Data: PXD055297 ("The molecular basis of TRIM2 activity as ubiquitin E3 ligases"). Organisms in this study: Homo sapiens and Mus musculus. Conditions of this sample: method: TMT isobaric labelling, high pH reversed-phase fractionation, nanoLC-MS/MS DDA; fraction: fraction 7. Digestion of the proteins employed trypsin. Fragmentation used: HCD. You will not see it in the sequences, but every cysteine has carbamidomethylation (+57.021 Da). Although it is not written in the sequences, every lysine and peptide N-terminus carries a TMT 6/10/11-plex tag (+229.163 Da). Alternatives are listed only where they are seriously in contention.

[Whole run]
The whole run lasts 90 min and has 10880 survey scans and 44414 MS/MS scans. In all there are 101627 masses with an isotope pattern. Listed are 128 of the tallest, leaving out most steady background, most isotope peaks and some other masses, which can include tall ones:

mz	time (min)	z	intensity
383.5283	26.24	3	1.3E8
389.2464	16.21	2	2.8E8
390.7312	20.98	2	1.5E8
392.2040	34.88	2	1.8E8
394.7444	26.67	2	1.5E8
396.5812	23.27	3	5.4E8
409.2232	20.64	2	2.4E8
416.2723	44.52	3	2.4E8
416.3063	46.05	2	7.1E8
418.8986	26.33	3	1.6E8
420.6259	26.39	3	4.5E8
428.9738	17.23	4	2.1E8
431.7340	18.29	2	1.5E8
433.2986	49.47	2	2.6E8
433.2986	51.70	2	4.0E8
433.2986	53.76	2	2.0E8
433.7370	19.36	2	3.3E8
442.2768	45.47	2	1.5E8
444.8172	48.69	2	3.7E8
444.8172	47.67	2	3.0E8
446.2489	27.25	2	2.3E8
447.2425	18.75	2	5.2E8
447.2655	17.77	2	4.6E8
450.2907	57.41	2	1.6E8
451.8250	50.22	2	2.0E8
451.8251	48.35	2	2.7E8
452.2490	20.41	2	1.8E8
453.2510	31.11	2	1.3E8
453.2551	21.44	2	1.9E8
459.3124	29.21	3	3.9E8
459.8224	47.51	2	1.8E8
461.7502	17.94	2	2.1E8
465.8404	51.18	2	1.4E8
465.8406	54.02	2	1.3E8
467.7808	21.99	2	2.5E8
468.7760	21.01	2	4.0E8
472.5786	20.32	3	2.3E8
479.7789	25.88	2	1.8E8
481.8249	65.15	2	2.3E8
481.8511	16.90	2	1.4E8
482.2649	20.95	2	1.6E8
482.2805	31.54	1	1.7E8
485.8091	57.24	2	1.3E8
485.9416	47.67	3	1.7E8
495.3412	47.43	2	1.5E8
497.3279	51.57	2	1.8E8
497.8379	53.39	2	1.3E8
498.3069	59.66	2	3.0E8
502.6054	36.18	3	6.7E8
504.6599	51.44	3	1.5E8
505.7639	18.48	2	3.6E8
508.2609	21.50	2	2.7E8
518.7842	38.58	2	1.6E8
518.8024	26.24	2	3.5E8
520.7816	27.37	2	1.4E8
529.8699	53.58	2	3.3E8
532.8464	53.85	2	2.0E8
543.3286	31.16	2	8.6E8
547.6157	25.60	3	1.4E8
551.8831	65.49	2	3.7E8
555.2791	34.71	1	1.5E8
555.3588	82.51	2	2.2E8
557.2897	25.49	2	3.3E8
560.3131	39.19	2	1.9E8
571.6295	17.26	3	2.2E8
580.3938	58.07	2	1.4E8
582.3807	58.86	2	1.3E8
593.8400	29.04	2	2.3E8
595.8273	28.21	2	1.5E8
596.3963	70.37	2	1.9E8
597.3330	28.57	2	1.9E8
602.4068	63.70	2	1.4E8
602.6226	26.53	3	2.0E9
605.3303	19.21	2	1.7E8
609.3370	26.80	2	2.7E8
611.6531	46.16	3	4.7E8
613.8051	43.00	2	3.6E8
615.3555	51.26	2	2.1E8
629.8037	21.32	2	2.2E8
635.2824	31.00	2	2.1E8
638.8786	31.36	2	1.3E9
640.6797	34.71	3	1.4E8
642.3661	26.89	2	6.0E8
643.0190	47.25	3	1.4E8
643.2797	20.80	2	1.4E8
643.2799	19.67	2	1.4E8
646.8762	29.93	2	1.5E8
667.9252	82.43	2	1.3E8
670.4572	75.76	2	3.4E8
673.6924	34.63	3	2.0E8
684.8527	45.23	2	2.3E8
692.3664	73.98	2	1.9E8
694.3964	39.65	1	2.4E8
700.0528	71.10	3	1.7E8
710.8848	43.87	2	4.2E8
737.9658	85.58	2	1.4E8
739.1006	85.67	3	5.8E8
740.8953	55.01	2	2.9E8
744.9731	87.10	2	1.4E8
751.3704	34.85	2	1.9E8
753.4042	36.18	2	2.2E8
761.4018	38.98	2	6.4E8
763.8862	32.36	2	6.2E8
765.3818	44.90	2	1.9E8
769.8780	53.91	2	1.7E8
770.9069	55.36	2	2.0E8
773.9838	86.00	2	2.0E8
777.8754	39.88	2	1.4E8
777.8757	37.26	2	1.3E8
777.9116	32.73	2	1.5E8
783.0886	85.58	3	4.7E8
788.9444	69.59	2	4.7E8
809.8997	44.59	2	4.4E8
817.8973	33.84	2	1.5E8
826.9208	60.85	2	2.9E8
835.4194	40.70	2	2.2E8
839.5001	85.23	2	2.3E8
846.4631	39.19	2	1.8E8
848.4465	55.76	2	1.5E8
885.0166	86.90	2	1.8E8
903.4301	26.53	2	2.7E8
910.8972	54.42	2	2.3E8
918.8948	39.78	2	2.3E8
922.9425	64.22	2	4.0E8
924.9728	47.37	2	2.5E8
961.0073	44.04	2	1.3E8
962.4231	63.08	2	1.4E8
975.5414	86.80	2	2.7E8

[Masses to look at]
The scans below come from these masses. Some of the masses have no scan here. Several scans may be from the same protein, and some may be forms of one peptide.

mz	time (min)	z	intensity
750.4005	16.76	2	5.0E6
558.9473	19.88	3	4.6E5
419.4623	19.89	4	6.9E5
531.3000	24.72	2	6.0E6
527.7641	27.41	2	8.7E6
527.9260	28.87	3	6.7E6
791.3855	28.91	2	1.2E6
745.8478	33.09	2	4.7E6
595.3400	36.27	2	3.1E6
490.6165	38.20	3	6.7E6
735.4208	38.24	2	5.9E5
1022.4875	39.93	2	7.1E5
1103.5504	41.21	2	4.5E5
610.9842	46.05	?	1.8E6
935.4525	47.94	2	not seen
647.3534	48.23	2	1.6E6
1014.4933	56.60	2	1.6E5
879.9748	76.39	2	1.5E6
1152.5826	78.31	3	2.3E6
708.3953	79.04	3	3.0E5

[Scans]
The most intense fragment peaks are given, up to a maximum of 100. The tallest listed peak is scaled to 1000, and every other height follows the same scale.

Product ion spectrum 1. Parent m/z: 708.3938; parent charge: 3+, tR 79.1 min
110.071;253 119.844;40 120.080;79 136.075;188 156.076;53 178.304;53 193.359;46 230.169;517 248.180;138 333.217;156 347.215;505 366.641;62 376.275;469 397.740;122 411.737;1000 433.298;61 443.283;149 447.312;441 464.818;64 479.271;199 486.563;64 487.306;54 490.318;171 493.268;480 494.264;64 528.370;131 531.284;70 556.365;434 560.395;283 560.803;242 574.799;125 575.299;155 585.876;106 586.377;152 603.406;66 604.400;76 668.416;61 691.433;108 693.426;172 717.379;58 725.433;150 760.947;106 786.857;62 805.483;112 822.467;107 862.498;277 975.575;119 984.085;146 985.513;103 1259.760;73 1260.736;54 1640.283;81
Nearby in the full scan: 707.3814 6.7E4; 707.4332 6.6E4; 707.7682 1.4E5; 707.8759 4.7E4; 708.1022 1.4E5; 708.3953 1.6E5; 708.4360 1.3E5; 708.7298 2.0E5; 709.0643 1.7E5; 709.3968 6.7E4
Annotated peaks: 110.071 [immonium H] | 136.075 [immonium Y] | 230.169 [cleaved tag] | 347.215 [b4++] | 376.275 [y1] | 411.737 [b5++] | 443.283 [b2] | 447.312 [y2] | 493.268 [b6++] | 528.370 [a3] | 556.365 [b3] | 560.395 [y3] | 574.799 [b7++] | 575.299 [b7++ isotope] | 691.433 [y4] | 693.426 [b4] | 805.483 [y5] | 822.467 [b5] | 862.498 [y6] | 975.575 [y7]
Match: VNIHEYYLGNMLAK, almost certain
From: Endoplasmic reticulum lectin 1 (Erlec1, Q8VEH8)

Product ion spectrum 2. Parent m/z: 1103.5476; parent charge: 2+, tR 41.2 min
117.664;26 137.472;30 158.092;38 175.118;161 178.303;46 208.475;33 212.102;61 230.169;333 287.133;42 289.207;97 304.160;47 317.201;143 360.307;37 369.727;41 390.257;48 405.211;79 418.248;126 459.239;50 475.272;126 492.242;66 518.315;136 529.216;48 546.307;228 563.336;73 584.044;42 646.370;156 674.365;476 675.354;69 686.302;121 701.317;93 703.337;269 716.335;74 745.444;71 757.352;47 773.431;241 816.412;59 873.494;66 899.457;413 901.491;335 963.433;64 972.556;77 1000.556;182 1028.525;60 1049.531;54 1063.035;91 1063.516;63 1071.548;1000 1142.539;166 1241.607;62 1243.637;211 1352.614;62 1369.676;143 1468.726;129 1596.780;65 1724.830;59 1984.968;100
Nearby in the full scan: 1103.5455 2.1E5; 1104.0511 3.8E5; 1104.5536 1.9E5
Annotated peaks: 158.092 [y1-NH3] | 175.118 [y1] | 212.102 [int. PN] | 230.169 [cleaved tag] | 287.133 [y2-NH3] | 289.207 [a1] | 304.160 [y2] | 317.201 [b1] | 390.257 [a2] | 405.211 [y3] | 418.248 [b2] | 475.272 [b3] | 492.242 [y4] | 518.315 [a4] | 546.307 [b4] | 646.370 [a5] | 674.365 [b5] | 686.302 [y6-NH3] | 703.337 [y6] | 773.431 [b6] | 816.412 [y7] | 873.494 [a7] | 899.457 [y8-CH4SO] | 901.491 [b7] | 1000.556 [b8] | 1071.548 [precursor-CH4SO++] | 1142.539 [y11-CH4SO] | 1241.607 [y12-CH4SO] | 1243.637 [b11] | 1468.726 [y14-CH4SO]
Match: STGAQVQVAGDM[+15.9949]LPNSTER, almost certain
From: Poly(rC)-binding protein 2 (Pcbp2, Q61990) (or a close relative)

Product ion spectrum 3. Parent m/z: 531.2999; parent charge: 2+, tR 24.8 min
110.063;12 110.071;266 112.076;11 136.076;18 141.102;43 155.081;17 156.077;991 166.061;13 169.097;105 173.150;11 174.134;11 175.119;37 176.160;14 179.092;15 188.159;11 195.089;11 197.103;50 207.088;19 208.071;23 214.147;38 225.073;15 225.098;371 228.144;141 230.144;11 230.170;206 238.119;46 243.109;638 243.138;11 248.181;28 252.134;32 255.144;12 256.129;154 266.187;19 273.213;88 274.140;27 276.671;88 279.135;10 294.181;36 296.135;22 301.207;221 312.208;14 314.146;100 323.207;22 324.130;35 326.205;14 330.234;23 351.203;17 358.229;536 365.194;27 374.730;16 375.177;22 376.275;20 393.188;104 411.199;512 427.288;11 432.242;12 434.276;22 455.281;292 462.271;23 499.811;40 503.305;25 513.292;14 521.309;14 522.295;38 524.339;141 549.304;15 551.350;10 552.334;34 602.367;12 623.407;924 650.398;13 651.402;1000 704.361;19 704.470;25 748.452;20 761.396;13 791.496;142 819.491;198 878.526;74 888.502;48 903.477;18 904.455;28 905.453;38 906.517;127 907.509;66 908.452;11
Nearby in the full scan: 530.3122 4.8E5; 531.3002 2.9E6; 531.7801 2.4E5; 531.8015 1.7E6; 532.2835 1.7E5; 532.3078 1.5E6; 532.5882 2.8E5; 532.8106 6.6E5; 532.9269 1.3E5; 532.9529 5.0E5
Annotated peaks: 110.071 [immonium H] | 141.102 [int. PA-CO] | 155.081 [int. GP] | 156.077 [y1] | 169.097 [int. PA] | 225.098 [y2-H2O] | 230.170 [cleaved tag] | 238.119 [int. PAS-H2O] | 243.109 [y2] | 252.134 [int. GPP] | 256.129 [int. PAS] | 273.213 [a1] | 294.181 [int. PPV] | 296.135 [y3-H2O] | 301.207 [b1] | 314.146 [y3] | 330.234 [a2] | 351.203 [int. GPPV] | 358.229 [b2] | 393.188 [y4-H2O] | 411.199 [y4] | 427.288 [a3] | 455.281 [b3] | 462.271 [int. PPVPA] | 522.295 [precursor-H2O++] | 524.339 [a4] | 549.304 [int. PPVPAS] | 552.334 [b4] | 623.407 [a5] | 651.402 [b5] | 748.452 [b6] | 761.396 [y8] | 791.496 [a7] | 819.491 [b7] | 878.526 [a8] | 906.517 [b8]
Match: AGPPVPASH, almost certain
From: AT-rich interactive domain-containing protein 1A (Arid1a, A2BH40)

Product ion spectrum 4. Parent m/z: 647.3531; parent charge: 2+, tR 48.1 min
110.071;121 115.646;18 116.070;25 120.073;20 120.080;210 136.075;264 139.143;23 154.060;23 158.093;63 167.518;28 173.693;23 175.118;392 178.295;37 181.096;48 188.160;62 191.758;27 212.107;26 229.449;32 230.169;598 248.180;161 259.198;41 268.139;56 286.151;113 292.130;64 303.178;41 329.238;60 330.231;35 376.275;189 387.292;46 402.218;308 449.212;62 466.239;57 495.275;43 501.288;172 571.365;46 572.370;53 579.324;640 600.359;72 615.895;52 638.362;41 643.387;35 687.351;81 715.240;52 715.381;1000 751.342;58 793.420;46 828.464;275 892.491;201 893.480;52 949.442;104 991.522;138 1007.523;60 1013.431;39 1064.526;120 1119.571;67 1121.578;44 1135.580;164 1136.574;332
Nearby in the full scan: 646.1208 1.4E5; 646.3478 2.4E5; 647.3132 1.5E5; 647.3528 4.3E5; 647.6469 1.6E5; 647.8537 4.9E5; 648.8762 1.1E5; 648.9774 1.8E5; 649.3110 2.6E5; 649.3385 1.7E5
Annotated peaks: 136.075 [immonium Y] | 158.093 [y1-NH3] | 175.118 [y1] | 230.169 [cleaved tag] | 259.198 [a1] | 286.151 [y2-NH3] | 292.130 [int. YQ] | 303.178 [y2] | 402.218 [b2] | 449.212 [y3-NH3] | 466.239 [y3] | 501.288 [b3] | 579.324 [y4] | 600.359 [b4] | 715.381 [b5] | 793.420 [y6] | 828.464 [b6] | 892.491 [y7] | 991.522 [b7] | 1007.523 [y8] | 1119.571 [b8]
Match: GDVVDIYQR, almost certain
From: Alpha-1,3-mannosyl-glycoprotein 4-beta-N-acetylglucosaminyltransferase B (Mgat4b, Q812F8)

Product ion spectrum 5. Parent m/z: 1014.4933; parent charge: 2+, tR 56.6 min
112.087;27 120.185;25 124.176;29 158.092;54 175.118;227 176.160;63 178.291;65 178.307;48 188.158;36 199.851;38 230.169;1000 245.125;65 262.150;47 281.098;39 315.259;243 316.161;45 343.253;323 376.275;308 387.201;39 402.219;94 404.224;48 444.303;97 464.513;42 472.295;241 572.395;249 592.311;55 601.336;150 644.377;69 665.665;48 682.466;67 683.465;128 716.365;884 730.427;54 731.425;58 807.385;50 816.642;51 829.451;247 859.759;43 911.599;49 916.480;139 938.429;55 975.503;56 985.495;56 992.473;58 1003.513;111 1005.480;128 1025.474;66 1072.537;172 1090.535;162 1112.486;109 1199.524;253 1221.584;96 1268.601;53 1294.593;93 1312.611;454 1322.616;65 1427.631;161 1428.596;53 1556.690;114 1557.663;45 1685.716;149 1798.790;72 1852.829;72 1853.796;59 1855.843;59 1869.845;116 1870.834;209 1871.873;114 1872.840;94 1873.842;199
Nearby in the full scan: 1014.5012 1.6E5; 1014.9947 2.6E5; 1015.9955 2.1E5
Annotated peaks: 112.087 [immonium R-NH3] | 158.092 [y1-NH3] | 175.118 [y1] | 230.169 [cleaved tag] | 245.125 [y2-NH3] | 262.150 [y2] | 315.259 [a1] | 316.161 [y3-NH3] | 343.253 [b1] | 387.201 [y4-NH3] | 404.224 [y4] | 444.303 [a2] | 472.295 [b2] | 592.311 [y6] | 601.336 [b3] | 716.365 [b4] | 807.385 [y8] | 829.451 [b5] | 916.480 [b6] | 938.429 [y9] | 985.495 [b7-H2O] | 1003.513 [b7] | 1005.480 [precursor-H2O++] | 1025.474 [y10] | 1072.537 [b8-H2O] | 1090.535 [b8] | 1112.486 [y11] | 1199.524 [y12] | 1221.584 [b9] | 1294.593 [y13-H2O] | 1312.611 [y13] | 1322.616 [b10] | 1427.631 [y14] | 1556.690 [y15] | 1685.716 [y16]
Match: LEEDISSSMTNSTAASR, almost certain
From: Poly(rC)-binding protein 2 (Pcbp2, Q61990)

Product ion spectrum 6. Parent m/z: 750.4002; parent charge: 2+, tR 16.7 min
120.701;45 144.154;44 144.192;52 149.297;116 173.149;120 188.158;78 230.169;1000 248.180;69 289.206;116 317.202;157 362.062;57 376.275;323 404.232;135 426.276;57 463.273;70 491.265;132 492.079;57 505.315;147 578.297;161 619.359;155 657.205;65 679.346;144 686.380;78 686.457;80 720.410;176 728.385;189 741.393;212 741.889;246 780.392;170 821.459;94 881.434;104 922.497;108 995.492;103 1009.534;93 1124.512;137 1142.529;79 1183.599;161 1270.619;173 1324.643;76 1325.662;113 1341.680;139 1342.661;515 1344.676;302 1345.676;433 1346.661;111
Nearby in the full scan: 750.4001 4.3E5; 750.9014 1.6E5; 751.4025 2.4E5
Annotated peaks: 230.169 [cleaved tag] | 289.206 [a1] | 317.202 [b1] | 376.275 [y1] | 404.232 [b2] | 463.273 [a3] | 491.265 [b3] | 505.315 [y2] | 578.297 [b4] | 619.359 [y3] | 679.346 [b5] | 720.410 [y4] | 741.393 [precursor-H2O++] | 741.889 [precursor-NH3++] | 780.392 [b6] | 821.459 [y5] | 881.434 [b7] | 922.497 [y6] | 995.492 [b8] | 1009.534 [y7] | 1124.512 [b9] | 1183.599 [y9]
Match: SSSSTTTNEK, almost certain
From: AT-rich interactive domain-containing protein 1A (Arid1a, A2BH40)

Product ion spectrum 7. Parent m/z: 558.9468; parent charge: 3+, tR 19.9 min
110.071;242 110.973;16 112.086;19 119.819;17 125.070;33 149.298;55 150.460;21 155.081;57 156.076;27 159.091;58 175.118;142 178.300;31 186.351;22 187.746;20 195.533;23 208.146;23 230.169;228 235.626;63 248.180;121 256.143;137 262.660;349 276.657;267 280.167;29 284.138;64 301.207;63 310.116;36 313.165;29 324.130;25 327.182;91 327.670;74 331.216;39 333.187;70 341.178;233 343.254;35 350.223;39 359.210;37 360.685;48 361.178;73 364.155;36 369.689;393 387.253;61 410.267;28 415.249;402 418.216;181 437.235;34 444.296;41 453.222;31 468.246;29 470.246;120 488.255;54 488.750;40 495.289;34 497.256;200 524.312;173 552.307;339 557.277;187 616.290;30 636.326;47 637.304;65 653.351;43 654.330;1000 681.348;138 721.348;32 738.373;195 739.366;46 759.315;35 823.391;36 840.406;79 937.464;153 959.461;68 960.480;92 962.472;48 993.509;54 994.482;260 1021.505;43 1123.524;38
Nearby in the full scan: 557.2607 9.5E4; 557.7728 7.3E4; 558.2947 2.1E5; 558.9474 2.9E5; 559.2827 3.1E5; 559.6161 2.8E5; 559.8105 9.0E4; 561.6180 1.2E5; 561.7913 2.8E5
Annotated peaks: 110.071 [immonium H] | 112.086 [immonium R-NH3] | 155.081 [int. GP] | 159.091 [immonium W] | 175.118 [y1] | 230.169 [cleaved tag] | 235.626 [y4++] | 256.143 [int. PW-CO] | 276.657 [b3++] | 284.138 [int. PW] | 301.207 [b1] | 324.130 [int. HEG] | 327.670 [y6++] | 333.187 [y3] | 341.178 [b4++] | 360.685 [b5-H2O++] | 361.178 [b5-NH3++] | 369.689 [b5++] | 387.253 [a2] | 415.249 [b2] | 418.216 [b6++] | 453.222 [y4-NH3] | 470.246 [y4] | 524.312 [a3] | 552.307 [b3] | 557.277 [y5] | 636.326 [y6-H2O] | 637.304 [y6-NH3] | 653.351 [a4] | 654.330 [y6] | 681.348 [b4] | 721.348 [b5-NH3] | 738.373 [b5] | 840.406 [y7] | 937.464 [y8] | 993.509 [a7] | 994.482 [y9] | 1021.505 [b7] | 1123.524 [y10]
Match: ANHEGPWPSHGTR, almost certain
From: AT-rich interactive domain-containing protein 1A (Arid1a, A2BH40)

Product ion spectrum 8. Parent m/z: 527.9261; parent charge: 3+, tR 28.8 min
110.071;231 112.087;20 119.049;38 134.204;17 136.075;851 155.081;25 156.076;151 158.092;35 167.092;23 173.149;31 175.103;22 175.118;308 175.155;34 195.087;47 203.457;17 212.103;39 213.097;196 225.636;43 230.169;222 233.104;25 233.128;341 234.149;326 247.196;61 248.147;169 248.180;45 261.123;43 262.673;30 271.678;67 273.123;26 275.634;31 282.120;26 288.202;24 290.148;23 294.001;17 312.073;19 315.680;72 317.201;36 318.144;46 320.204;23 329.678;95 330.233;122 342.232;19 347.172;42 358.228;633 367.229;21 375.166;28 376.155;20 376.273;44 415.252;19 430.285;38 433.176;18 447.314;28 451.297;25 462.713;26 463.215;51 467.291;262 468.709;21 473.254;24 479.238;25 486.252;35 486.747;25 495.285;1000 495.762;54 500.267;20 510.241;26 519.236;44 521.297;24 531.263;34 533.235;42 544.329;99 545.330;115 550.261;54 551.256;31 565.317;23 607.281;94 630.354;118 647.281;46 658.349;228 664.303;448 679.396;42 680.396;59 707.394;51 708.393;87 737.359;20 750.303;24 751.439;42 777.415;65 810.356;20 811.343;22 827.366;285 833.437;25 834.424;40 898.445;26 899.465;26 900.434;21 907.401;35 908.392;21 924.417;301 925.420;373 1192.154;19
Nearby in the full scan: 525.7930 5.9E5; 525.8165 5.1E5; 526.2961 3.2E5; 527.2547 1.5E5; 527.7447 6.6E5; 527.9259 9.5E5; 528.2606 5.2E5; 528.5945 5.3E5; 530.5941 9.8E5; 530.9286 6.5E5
Annotated peaks: 110.071 [immonium H] | 112.087 [immonium R-NH3] | 136.075 [immonium Y] | 155.081 [int. GP] | 158.092 [y1-NH3] | 175.118 [y1] | 212.103 [int. GGP] | 230.169 [cleaved tag] | 233.128 [int. YP-CO] | 248.147 [b2++] | 261.123 [int. YP] | 275.634 [y4++] | 290.148 [y2] | 318.144 [int. PYG] | 329.678 [b3++] | 330.233 [a1] | 358.228 [b1] | 375.166 [int. PYGG] | 462.713 [y8++] | 467.291 [a2] | 479.238 [b6-H2O++] | 495.285 [b2] | 533.235 [y4-NH3] | 550.261 [y4] | 607.281 [y5] | 630.354 [a3] | 647.281 [y6-NH3] | 658.349 [b3] | 664.303 [y6] | 827.366 [y7] | 924.417 [y8]
Match: QHYPYGGPYDR, almost certain
From: AT-rich interactive domain-containing protein 1A (Arid1a, A2BH40)

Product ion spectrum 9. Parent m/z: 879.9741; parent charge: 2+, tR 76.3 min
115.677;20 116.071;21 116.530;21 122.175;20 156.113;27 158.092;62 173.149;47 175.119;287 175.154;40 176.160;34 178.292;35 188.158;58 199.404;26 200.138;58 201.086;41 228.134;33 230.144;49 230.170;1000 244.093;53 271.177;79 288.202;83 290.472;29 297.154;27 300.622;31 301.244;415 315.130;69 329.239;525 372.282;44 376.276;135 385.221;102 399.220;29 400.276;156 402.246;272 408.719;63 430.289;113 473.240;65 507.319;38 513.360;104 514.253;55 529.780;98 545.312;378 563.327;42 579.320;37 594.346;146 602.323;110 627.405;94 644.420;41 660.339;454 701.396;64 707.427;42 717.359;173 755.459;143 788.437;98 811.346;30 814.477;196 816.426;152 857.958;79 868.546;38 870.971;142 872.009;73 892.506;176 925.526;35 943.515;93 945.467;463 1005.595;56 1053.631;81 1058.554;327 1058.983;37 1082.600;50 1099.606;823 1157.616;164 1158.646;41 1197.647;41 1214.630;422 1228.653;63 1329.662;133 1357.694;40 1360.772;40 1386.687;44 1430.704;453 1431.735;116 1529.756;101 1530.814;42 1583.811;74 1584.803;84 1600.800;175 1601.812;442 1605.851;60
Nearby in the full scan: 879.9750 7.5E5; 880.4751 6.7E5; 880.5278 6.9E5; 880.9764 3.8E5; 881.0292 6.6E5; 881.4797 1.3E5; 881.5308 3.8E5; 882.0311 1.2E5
Annotated peaks: 158.092 [y1-NH3] | 175.119 [y1] | 200.138 [int. NL-CO] | 201.086 [int. AE] | 228.134 [int. NL] | 230.170 [cleaved tag] | 244.093 [int. EN] | 271.177 [y2-NH3] | 288.202 [y2] | 301.244 [a1] | 315.130 [int. AEN] | 329.239 [b1] | 385.221 [y3-NH3] | 399.220 [int. GVEL] | 402.246 [y3] | 430.289 [b2] | 514.253 [y4-NH3] | 545.312 [b3] | 602.323 [y5] | 660.339 [b4] | 701.396 [y6] | 717.359 [b5] | 788.437 [a6] | 814.477 [y7] | 816.426 [b6] | 870.971 [precursor-H2O++] | 943.515 [y8] | 945.467 [b7] | 1058.554 [b8] | 1099.606 [y10] | 1157.616 [b9] | 1214.630 [y11] | 1228.653 [b10] | 1329.662 [y12] | 1357.694 [b11] | 1430.704 [y13]
Match: VTDDGVELVAENLR, almost certain
From: F-box/LRR-repeat protein 16 (Fbxl16, A2RT62)

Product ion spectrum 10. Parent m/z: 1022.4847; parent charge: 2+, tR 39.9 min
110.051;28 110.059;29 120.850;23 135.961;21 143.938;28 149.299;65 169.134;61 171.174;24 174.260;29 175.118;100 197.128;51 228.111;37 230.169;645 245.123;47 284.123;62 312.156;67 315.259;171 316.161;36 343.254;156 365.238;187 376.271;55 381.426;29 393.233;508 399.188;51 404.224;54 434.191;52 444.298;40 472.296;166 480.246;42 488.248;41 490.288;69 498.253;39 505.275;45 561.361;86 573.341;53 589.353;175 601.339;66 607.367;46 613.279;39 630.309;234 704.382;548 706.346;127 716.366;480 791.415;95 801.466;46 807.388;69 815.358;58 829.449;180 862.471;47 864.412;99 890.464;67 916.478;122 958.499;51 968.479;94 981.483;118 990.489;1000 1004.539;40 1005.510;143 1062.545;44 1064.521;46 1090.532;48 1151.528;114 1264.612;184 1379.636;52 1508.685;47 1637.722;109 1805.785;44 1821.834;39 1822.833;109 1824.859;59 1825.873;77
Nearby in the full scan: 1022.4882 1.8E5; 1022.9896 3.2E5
Relative to scan 5, this peptide measures about 15.98 Da heavier. Recurring here: scan 5's b3, b4, b5, b6, b8, y1, y4 and y8.
Annotated peaks: 175.118 [y1] | 230.169 [cleaved tag] | 245.123 [y2-NH3] | 315.259 [a1] | 316.161 [y3-NH3] | 343.254 [b1] | 404.224 [y4] | 444.298 [a2] | 472.296 [b2] | 488.248 [y5-NH3] | 505.275 [y5] | 573.341 [a3] | 601.339 [b3] | 706.346 [y7] | 716.366 [b4] | 807.388 [y8] | 829.449 [b5] | 916.478 [b6] | 990.489 [precursor-CH4SO++] | 1062.545 [a8] | 1090.532 [b8] | 1151.528 [y12-CH4SO] | 1264.612 [y13-CH4SO] | 1379.636 [y14-CH4SO] | 1508.685 [y15-CH4SO] | 1637.722 [y16-CH4SO]
Match: LEEDISSSM[+15.9949]TNSTAASR, almost certain
From: Poly(rC)-binding protein 2 (Pcbp2, Q61990)

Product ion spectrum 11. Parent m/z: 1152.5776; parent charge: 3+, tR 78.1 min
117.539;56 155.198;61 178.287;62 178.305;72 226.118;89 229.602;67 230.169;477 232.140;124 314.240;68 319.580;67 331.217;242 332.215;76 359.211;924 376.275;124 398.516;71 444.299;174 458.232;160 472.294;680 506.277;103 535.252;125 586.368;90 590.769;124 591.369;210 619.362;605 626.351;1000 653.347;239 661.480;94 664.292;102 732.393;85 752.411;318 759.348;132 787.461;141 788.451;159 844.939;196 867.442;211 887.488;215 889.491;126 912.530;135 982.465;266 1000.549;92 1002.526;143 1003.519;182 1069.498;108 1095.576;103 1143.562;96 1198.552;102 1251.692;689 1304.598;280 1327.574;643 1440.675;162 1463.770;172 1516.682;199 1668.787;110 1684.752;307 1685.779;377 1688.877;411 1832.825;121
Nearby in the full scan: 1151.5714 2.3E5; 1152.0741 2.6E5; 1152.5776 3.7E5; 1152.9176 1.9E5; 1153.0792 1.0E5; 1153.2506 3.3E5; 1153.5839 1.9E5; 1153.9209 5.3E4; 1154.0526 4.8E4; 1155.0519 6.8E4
Annotated peaks: 226.118 [int. PQ] | 230.169 [cleaved tag] | 232.140 [y2] | 331.217 [a1] | 359.211 [b1] | 458.232 [y4] | 506.277 [b2] | 535.252 [int. PQPDP] | 626.351 [y9++] | 653.347 [b3] | 732.393 [y11++] | 752.411 [b4] | 844.939 [y13++] | 867.442 [b5] | 912.530 [y6] | 982.465 [b6] | 1069.498 [b7] | 1198.552 [b8] | 1251.692 [y9] | 1327.574 [b9] | 1440.675 [b10] | 1463.770 [y11] | 1668.787 [b12] | 1688.877 [y13]
Match: EFFVDDSEEIVEVPQPDPNQPKPEGR, almost certain
From: Disco-interacting protein 2 homolog B (DIP2B, Q9P265, Homo sapiens)

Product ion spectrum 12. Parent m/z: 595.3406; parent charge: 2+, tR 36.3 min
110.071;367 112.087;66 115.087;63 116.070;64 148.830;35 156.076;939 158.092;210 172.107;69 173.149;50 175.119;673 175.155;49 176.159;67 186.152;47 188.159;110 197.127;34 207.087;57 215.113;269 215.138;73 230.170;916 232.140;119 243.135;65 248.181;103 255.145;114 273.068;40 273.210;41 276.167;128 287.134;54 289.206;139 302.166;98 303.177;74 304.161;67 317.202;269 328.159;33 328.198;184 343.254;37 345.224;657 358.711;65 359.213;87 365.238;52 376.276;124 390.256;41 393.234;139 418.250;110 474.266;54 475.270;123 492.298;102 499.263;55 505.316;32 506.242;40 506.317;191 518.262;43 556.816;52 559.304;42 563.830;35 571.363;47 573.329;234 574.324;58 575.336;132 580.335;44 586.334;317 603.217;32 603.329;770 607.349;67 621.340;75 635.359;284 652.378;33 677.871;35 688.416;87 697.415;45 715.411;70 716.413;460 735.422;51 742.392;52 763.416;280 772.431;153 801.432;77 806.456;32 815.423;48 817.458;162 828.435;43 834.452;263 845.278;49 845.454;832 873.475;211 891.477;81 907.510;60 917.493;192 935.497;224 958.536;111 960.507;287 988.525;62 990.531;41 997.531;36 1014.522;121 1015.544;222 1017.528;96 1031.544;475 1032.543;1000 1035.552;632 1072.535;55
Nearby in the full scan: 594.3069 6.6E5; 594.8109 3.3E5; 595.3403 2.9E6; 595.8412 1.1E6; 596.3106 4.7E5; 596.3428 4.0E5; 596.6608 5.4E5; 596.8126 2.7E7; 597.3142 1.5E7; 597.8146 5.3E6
Annotated peaks: 112.087 [immonium R-NH3] | 158.092 [y1-NH3] | 175.119 [y1] | 215.113 [y2-NH3] | 230.170 [cleaved tag] | 232.140 [y2] | 287.134 [int. TGQ] | 289.206 [a1] | 317.202 [b1] | 328.198 [y3-NH3] | 345.224 [y3] | 390.256 [a2] | 418.250 [b2] | 474.266 [y4] | 475.270 [b3] | 575.336 [a4] | 586.334 [precursor-H2O++] | 603.329 [b4] | 688.416 [a5] | 715.411 [y6] | 716.413 [b5] | 772.431 [y7] | 817.458 [a6] | 828.435 [b6-NH3] | 845.454 [b6] | 873.475 [y8] | 958.536 [b7]
Match: STGQLELGR, almost certain
From: Arf-GAP with GTPase, ANK repeat and PH domain-containing protein 1 (Agap1, E9Q3K3)

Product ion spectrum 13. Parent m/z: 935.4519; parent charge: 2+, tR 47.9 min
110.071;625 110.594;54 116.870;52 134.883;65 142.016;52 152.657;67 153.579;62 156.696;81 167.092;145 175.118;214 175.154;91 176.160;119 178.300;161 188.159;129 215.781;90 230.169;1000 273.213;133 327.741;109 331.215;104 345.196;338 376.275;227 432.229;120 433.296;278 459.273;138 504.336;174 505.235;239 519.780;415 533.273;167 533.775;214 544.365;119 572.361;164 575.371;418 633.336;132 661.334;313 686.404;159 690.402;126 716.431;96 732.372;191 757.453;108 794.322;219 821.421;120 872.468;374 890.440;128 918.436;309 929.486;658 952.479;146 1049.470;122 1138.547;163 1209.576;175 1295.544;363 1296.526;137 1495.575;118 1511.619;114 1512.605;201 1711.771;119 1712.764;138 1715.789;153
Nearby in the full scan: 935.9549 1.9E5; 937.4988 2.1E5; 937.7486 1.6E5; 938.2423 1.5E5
Annotated peaks: 230.169 [cleaved tag] | 345.196 [b1] | 376.275 [y1] | 432.229 [b2] | 433.296 [y2] | 504.336 [y3] | 533.273 [b3] | 575.371 [y4] | 633.336 [a4] | 661.334 [b4] | 690.402 [y5] | 732.372 [b5] | 890.440 [a7] | 918.436 [b7] | 952.479 [y7] | 1049.470 [b8] | 1138.547 [y9] | 1209.576 [y10] | 1295.544 [b10]
Match: DSTQAGEMMDAAGK, highly likely
From: Islet cell autoantigen 1-like protein (Ica1l, Q3TY65)

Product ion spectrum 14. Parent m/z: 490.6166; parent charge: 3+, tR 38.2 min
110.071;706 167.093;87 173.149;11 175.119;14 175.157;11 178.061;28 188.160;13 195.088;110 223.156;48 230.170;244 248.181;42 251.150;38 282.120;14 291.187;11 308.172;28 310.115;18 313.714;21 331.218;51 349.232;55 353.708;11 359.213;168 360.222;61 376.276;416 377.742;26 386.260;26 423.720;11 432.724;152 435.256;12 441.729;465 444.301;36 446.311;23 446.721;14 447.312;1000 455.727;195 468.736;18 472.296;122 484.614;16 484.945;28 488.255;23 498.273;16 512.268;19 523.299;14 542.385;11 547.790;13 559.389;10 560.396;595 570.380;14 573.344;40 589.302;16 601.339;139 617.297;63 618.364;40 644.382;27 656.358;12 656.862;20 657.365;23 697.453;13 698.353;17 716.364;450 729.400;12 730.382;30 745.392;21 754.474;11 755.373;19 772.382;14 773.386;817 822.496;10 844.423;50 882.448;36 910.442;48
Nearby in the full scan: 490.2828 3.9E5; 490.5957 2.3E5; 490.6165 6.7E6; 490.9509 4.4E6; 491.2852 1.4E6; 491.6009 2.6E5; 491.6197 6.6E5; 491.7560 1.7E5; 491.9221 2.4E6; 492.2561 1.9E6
Annotated peaks: 110.071 [immonium H] | 167.093 [int. GH-CO] | 195.088 [int. GH] | 223.156 [int. HL-CO] | 230.170 [cleaved tag] | 251.150 [int. HL] | 308.172 [int. GHL] | 310.115 [int. DGH] | 331.218 [a1] | 349.232 [y4++] | 359.213 [b1] | 376.276 [y1] | 377.742 [y5++] | 435.256 [y6++] | 444.301 [a2] | 446.721 [b6-H2O++] | 447.312 [y2] | 455.727 [b6++] | 472.296 [b2] | 484.614 [precursor-H2O+++] | 484.945 [precursor-NH3+++] | 512.268 [b7++] | 542.385 [y3-H2O] | 547.790 [b8++] | 560.396 [y3] | 573.344 [a3] | 601.339 [b3] | 697.453 [y4] | 698.353 [b4-H2O] | 716.364 [b4] | 745.392 [a5] | 754.474 [y5] | 755.373 [b5-H2O] | 773.386 [b5] | 882.448 [a6] | 910.442 [b6]
Match: ELEDGHLAK, almost certain
From: Nuclear valosin-containing protein-like (Nvl, Q9DBY8)

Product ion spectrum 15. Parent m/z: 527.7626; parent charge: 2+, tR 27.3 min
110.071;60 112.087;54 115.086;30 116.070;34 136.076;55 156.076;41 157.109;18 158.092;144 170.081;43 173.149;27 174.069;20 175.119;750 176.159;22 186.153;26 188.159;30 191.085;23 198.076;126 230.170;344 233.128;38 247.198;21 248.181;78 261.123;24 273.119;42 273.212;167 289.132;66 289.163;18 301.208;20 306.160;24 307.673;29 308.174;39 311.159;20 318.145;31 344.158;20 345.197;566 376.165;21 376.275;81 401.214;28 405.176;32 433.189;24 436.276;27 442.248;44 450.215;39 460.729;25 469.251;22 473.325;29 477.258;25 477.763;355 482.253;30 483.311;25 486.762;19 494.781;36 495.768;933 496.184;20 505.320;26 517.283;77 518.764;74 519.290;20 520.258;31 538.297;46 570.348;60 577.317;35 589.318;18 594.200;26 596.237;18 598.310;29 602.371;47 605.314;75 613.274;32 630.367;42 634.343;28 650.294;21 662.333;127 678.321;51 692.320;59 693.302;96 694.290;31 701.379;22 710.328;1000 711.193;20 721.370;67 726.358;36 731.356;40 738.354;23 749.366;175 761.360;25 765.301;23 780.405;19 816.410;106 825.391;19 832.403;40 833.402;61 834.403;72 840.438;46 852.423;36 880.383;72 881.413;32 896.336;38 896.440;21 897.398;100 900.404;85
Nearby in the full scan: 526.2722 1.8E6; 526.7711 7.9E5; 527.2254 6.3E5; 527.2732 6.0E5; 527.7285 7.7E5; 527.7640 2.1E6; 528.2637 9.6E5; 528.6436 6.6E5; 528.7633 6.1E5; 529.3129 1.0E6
Annotated peaks: 112.087 [immonium R-NH3] | 136.076 [immonium Y] | 157.109 [y1-H2O] | 158.092 [y1-NH3] | 175.119 [y1] | 230.170 [cleaved tag] | 233.128 [int. PY-CO] | 261.123 [int. PY] | 289.132 [y2-NH3] | 306.160 [y2] | 318.145 [int. PYG] | 345.197 [b1] | 376.165 [y3-NH3] | 405.176 [int. PYGS] | 433.189 [y4-NH3] | 442.248 [b2] | 450.215 [y4] | 577.317 [a3] | 605.314 [b3] | 613.274 [y5] | 634.343 [a4] | 662.333 [b4] | 692.320 [y6-H2O] | 693.302 [y6-NH3] | 710.328 [y6] | 721.370 [a5] | 731.356 [b5-H2O] | 749.366 [b5]
Match: DPYGSMR, almost certain
From: AT-rich interactive domain-containing protein 1A (Arid1a, A2BH40)

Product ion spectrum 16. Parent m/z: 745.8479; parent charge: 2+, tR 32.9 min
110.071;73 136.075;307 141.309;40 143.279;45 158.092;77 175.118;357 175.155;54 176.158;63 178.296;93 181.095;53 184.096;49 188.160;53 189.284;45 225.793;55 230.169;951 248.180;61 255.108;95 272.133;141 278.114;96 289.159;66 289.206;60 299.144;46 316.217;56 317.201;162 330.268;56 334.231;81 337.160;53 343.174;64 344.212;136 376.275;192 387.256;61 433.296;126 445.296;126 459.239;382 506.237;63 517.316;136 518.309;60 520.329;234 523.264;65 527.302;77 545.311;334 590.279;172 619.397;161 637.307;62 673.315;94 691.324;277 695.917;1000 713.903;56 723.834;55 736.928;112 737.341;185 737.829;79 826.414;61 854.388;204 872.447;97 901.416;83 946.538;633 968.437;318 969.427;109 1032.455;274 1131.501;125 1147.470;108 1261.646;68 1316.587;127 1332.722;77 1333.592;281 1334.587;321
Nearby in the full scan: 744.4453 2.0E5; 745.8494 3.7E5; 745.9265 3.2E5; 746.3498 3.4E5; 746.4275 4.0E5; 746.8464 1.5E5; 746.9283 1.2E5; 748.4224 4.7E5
Annotated peaks: 136.075 [immonium Y] | 158.092 [y1-NH3] | 175.118 [y1] | 230.169 [cleaved tag] | 272.133 [y2-NH3] | 289.159 [y2] | 316.217 [a1] | 343.174 [y3-NH3] | 344.212 [b1] | 459.239 [b2] | 506.237 [y4-NH3] | 523.264 [y4] | 590.279 [b3] | 637.307 [y5] | 673.315 [b4-H2O] | 691.324 [b4] | 737.341 [precursor-NH3++] | 854.388 [b5] | 901.416 [y7] | 968.437 [b6] | 1032.455 [y8] | 1131.501 [b7] | 1147.470 [y9] | 1316.587 [b9]
Match: NDMTYNYANR, almost certain
From: AT-rich interactive domain-containing protein 1A (Arid1a, A2BH40)

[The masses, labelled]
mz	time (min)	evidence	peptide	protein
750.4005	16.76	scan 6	SSSSTTTNEK	Arid1a
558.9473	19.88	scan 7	ANHEGPWPSHGTR	Arid1a
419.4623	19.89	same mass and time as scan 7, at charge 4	ANHEGPWPSHGTR	Arid1a
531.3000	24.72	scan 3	AGPPVPASH	Arid1a
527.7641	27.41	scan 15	DPYGSMR	Arid1a
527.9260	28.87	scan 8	QHYPYGGPYDR	Arid1a
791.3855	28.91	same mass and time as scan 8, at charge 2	QHYPYGGPYDR	Arid1a
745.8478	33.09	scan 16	NDMTYNYANR	Arid1a
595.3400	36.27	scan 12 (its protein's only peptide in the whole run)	STGQLELGR	Agap1 (rests on one peptide)
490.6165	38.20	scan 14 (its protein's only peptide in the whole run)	ELEDGHLAK	Nvl (rests on one peptide)
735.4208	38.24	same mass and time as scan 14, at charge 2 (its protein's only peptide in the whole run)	ELEDGHLAK	Nvl (rests on one peptide)
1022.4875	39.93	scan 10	LEEDISSSM[+15.9949]TNSTAASR	Pcbp2
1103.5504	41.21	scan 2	STGAQVQVAGDM[+15.9949]LPNSTER	Pcbp2 (or a close relative)
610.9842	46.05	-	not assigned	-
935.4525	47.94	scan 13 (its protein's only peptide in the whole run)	DSTQAGEMMDAAGK	Ica1l (rests on one peptide)
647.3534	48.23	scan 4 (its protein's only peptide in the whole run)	GDVVDIYQR	Mgat4b (rests on one peptide)
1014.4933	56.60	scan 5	LEEDISSSMTNSTAASR	Pcbp2
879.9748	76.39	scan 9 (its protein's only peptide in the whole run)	VTDDGVELVAENLR	Fbxl16 (rests on one peptide)
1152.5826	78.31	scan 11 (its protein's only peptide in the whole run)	EFFVDDSEEIVEVPQPDPNQPKPEGR	DIP2B (rests on one peptide)
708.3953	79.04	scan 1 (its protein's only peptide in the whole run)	VNIHEYYLGNMLAK	Erlec1 (rests on one peptide)

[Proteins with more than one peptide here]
- Scans 2, 5 and 10: 2 peptides of Poly(rC)-binding protein 2 (Pcbp2, Q61990). These scans cover residues 79-95 and 126-144 of its 362 residues. 1 of the peptides could also come from a close relative.
- Scans 3, 6, 7, 8, 15 and 16: 6 peptides of AT-rich interactive domain-containing protein 1A (Arid1a, A2BH40). These scans cover residues 999-1008, 1232-1238, 1278-1288, 1503-1512, 1540-1552 and 1617-1625 of its 2283 residues.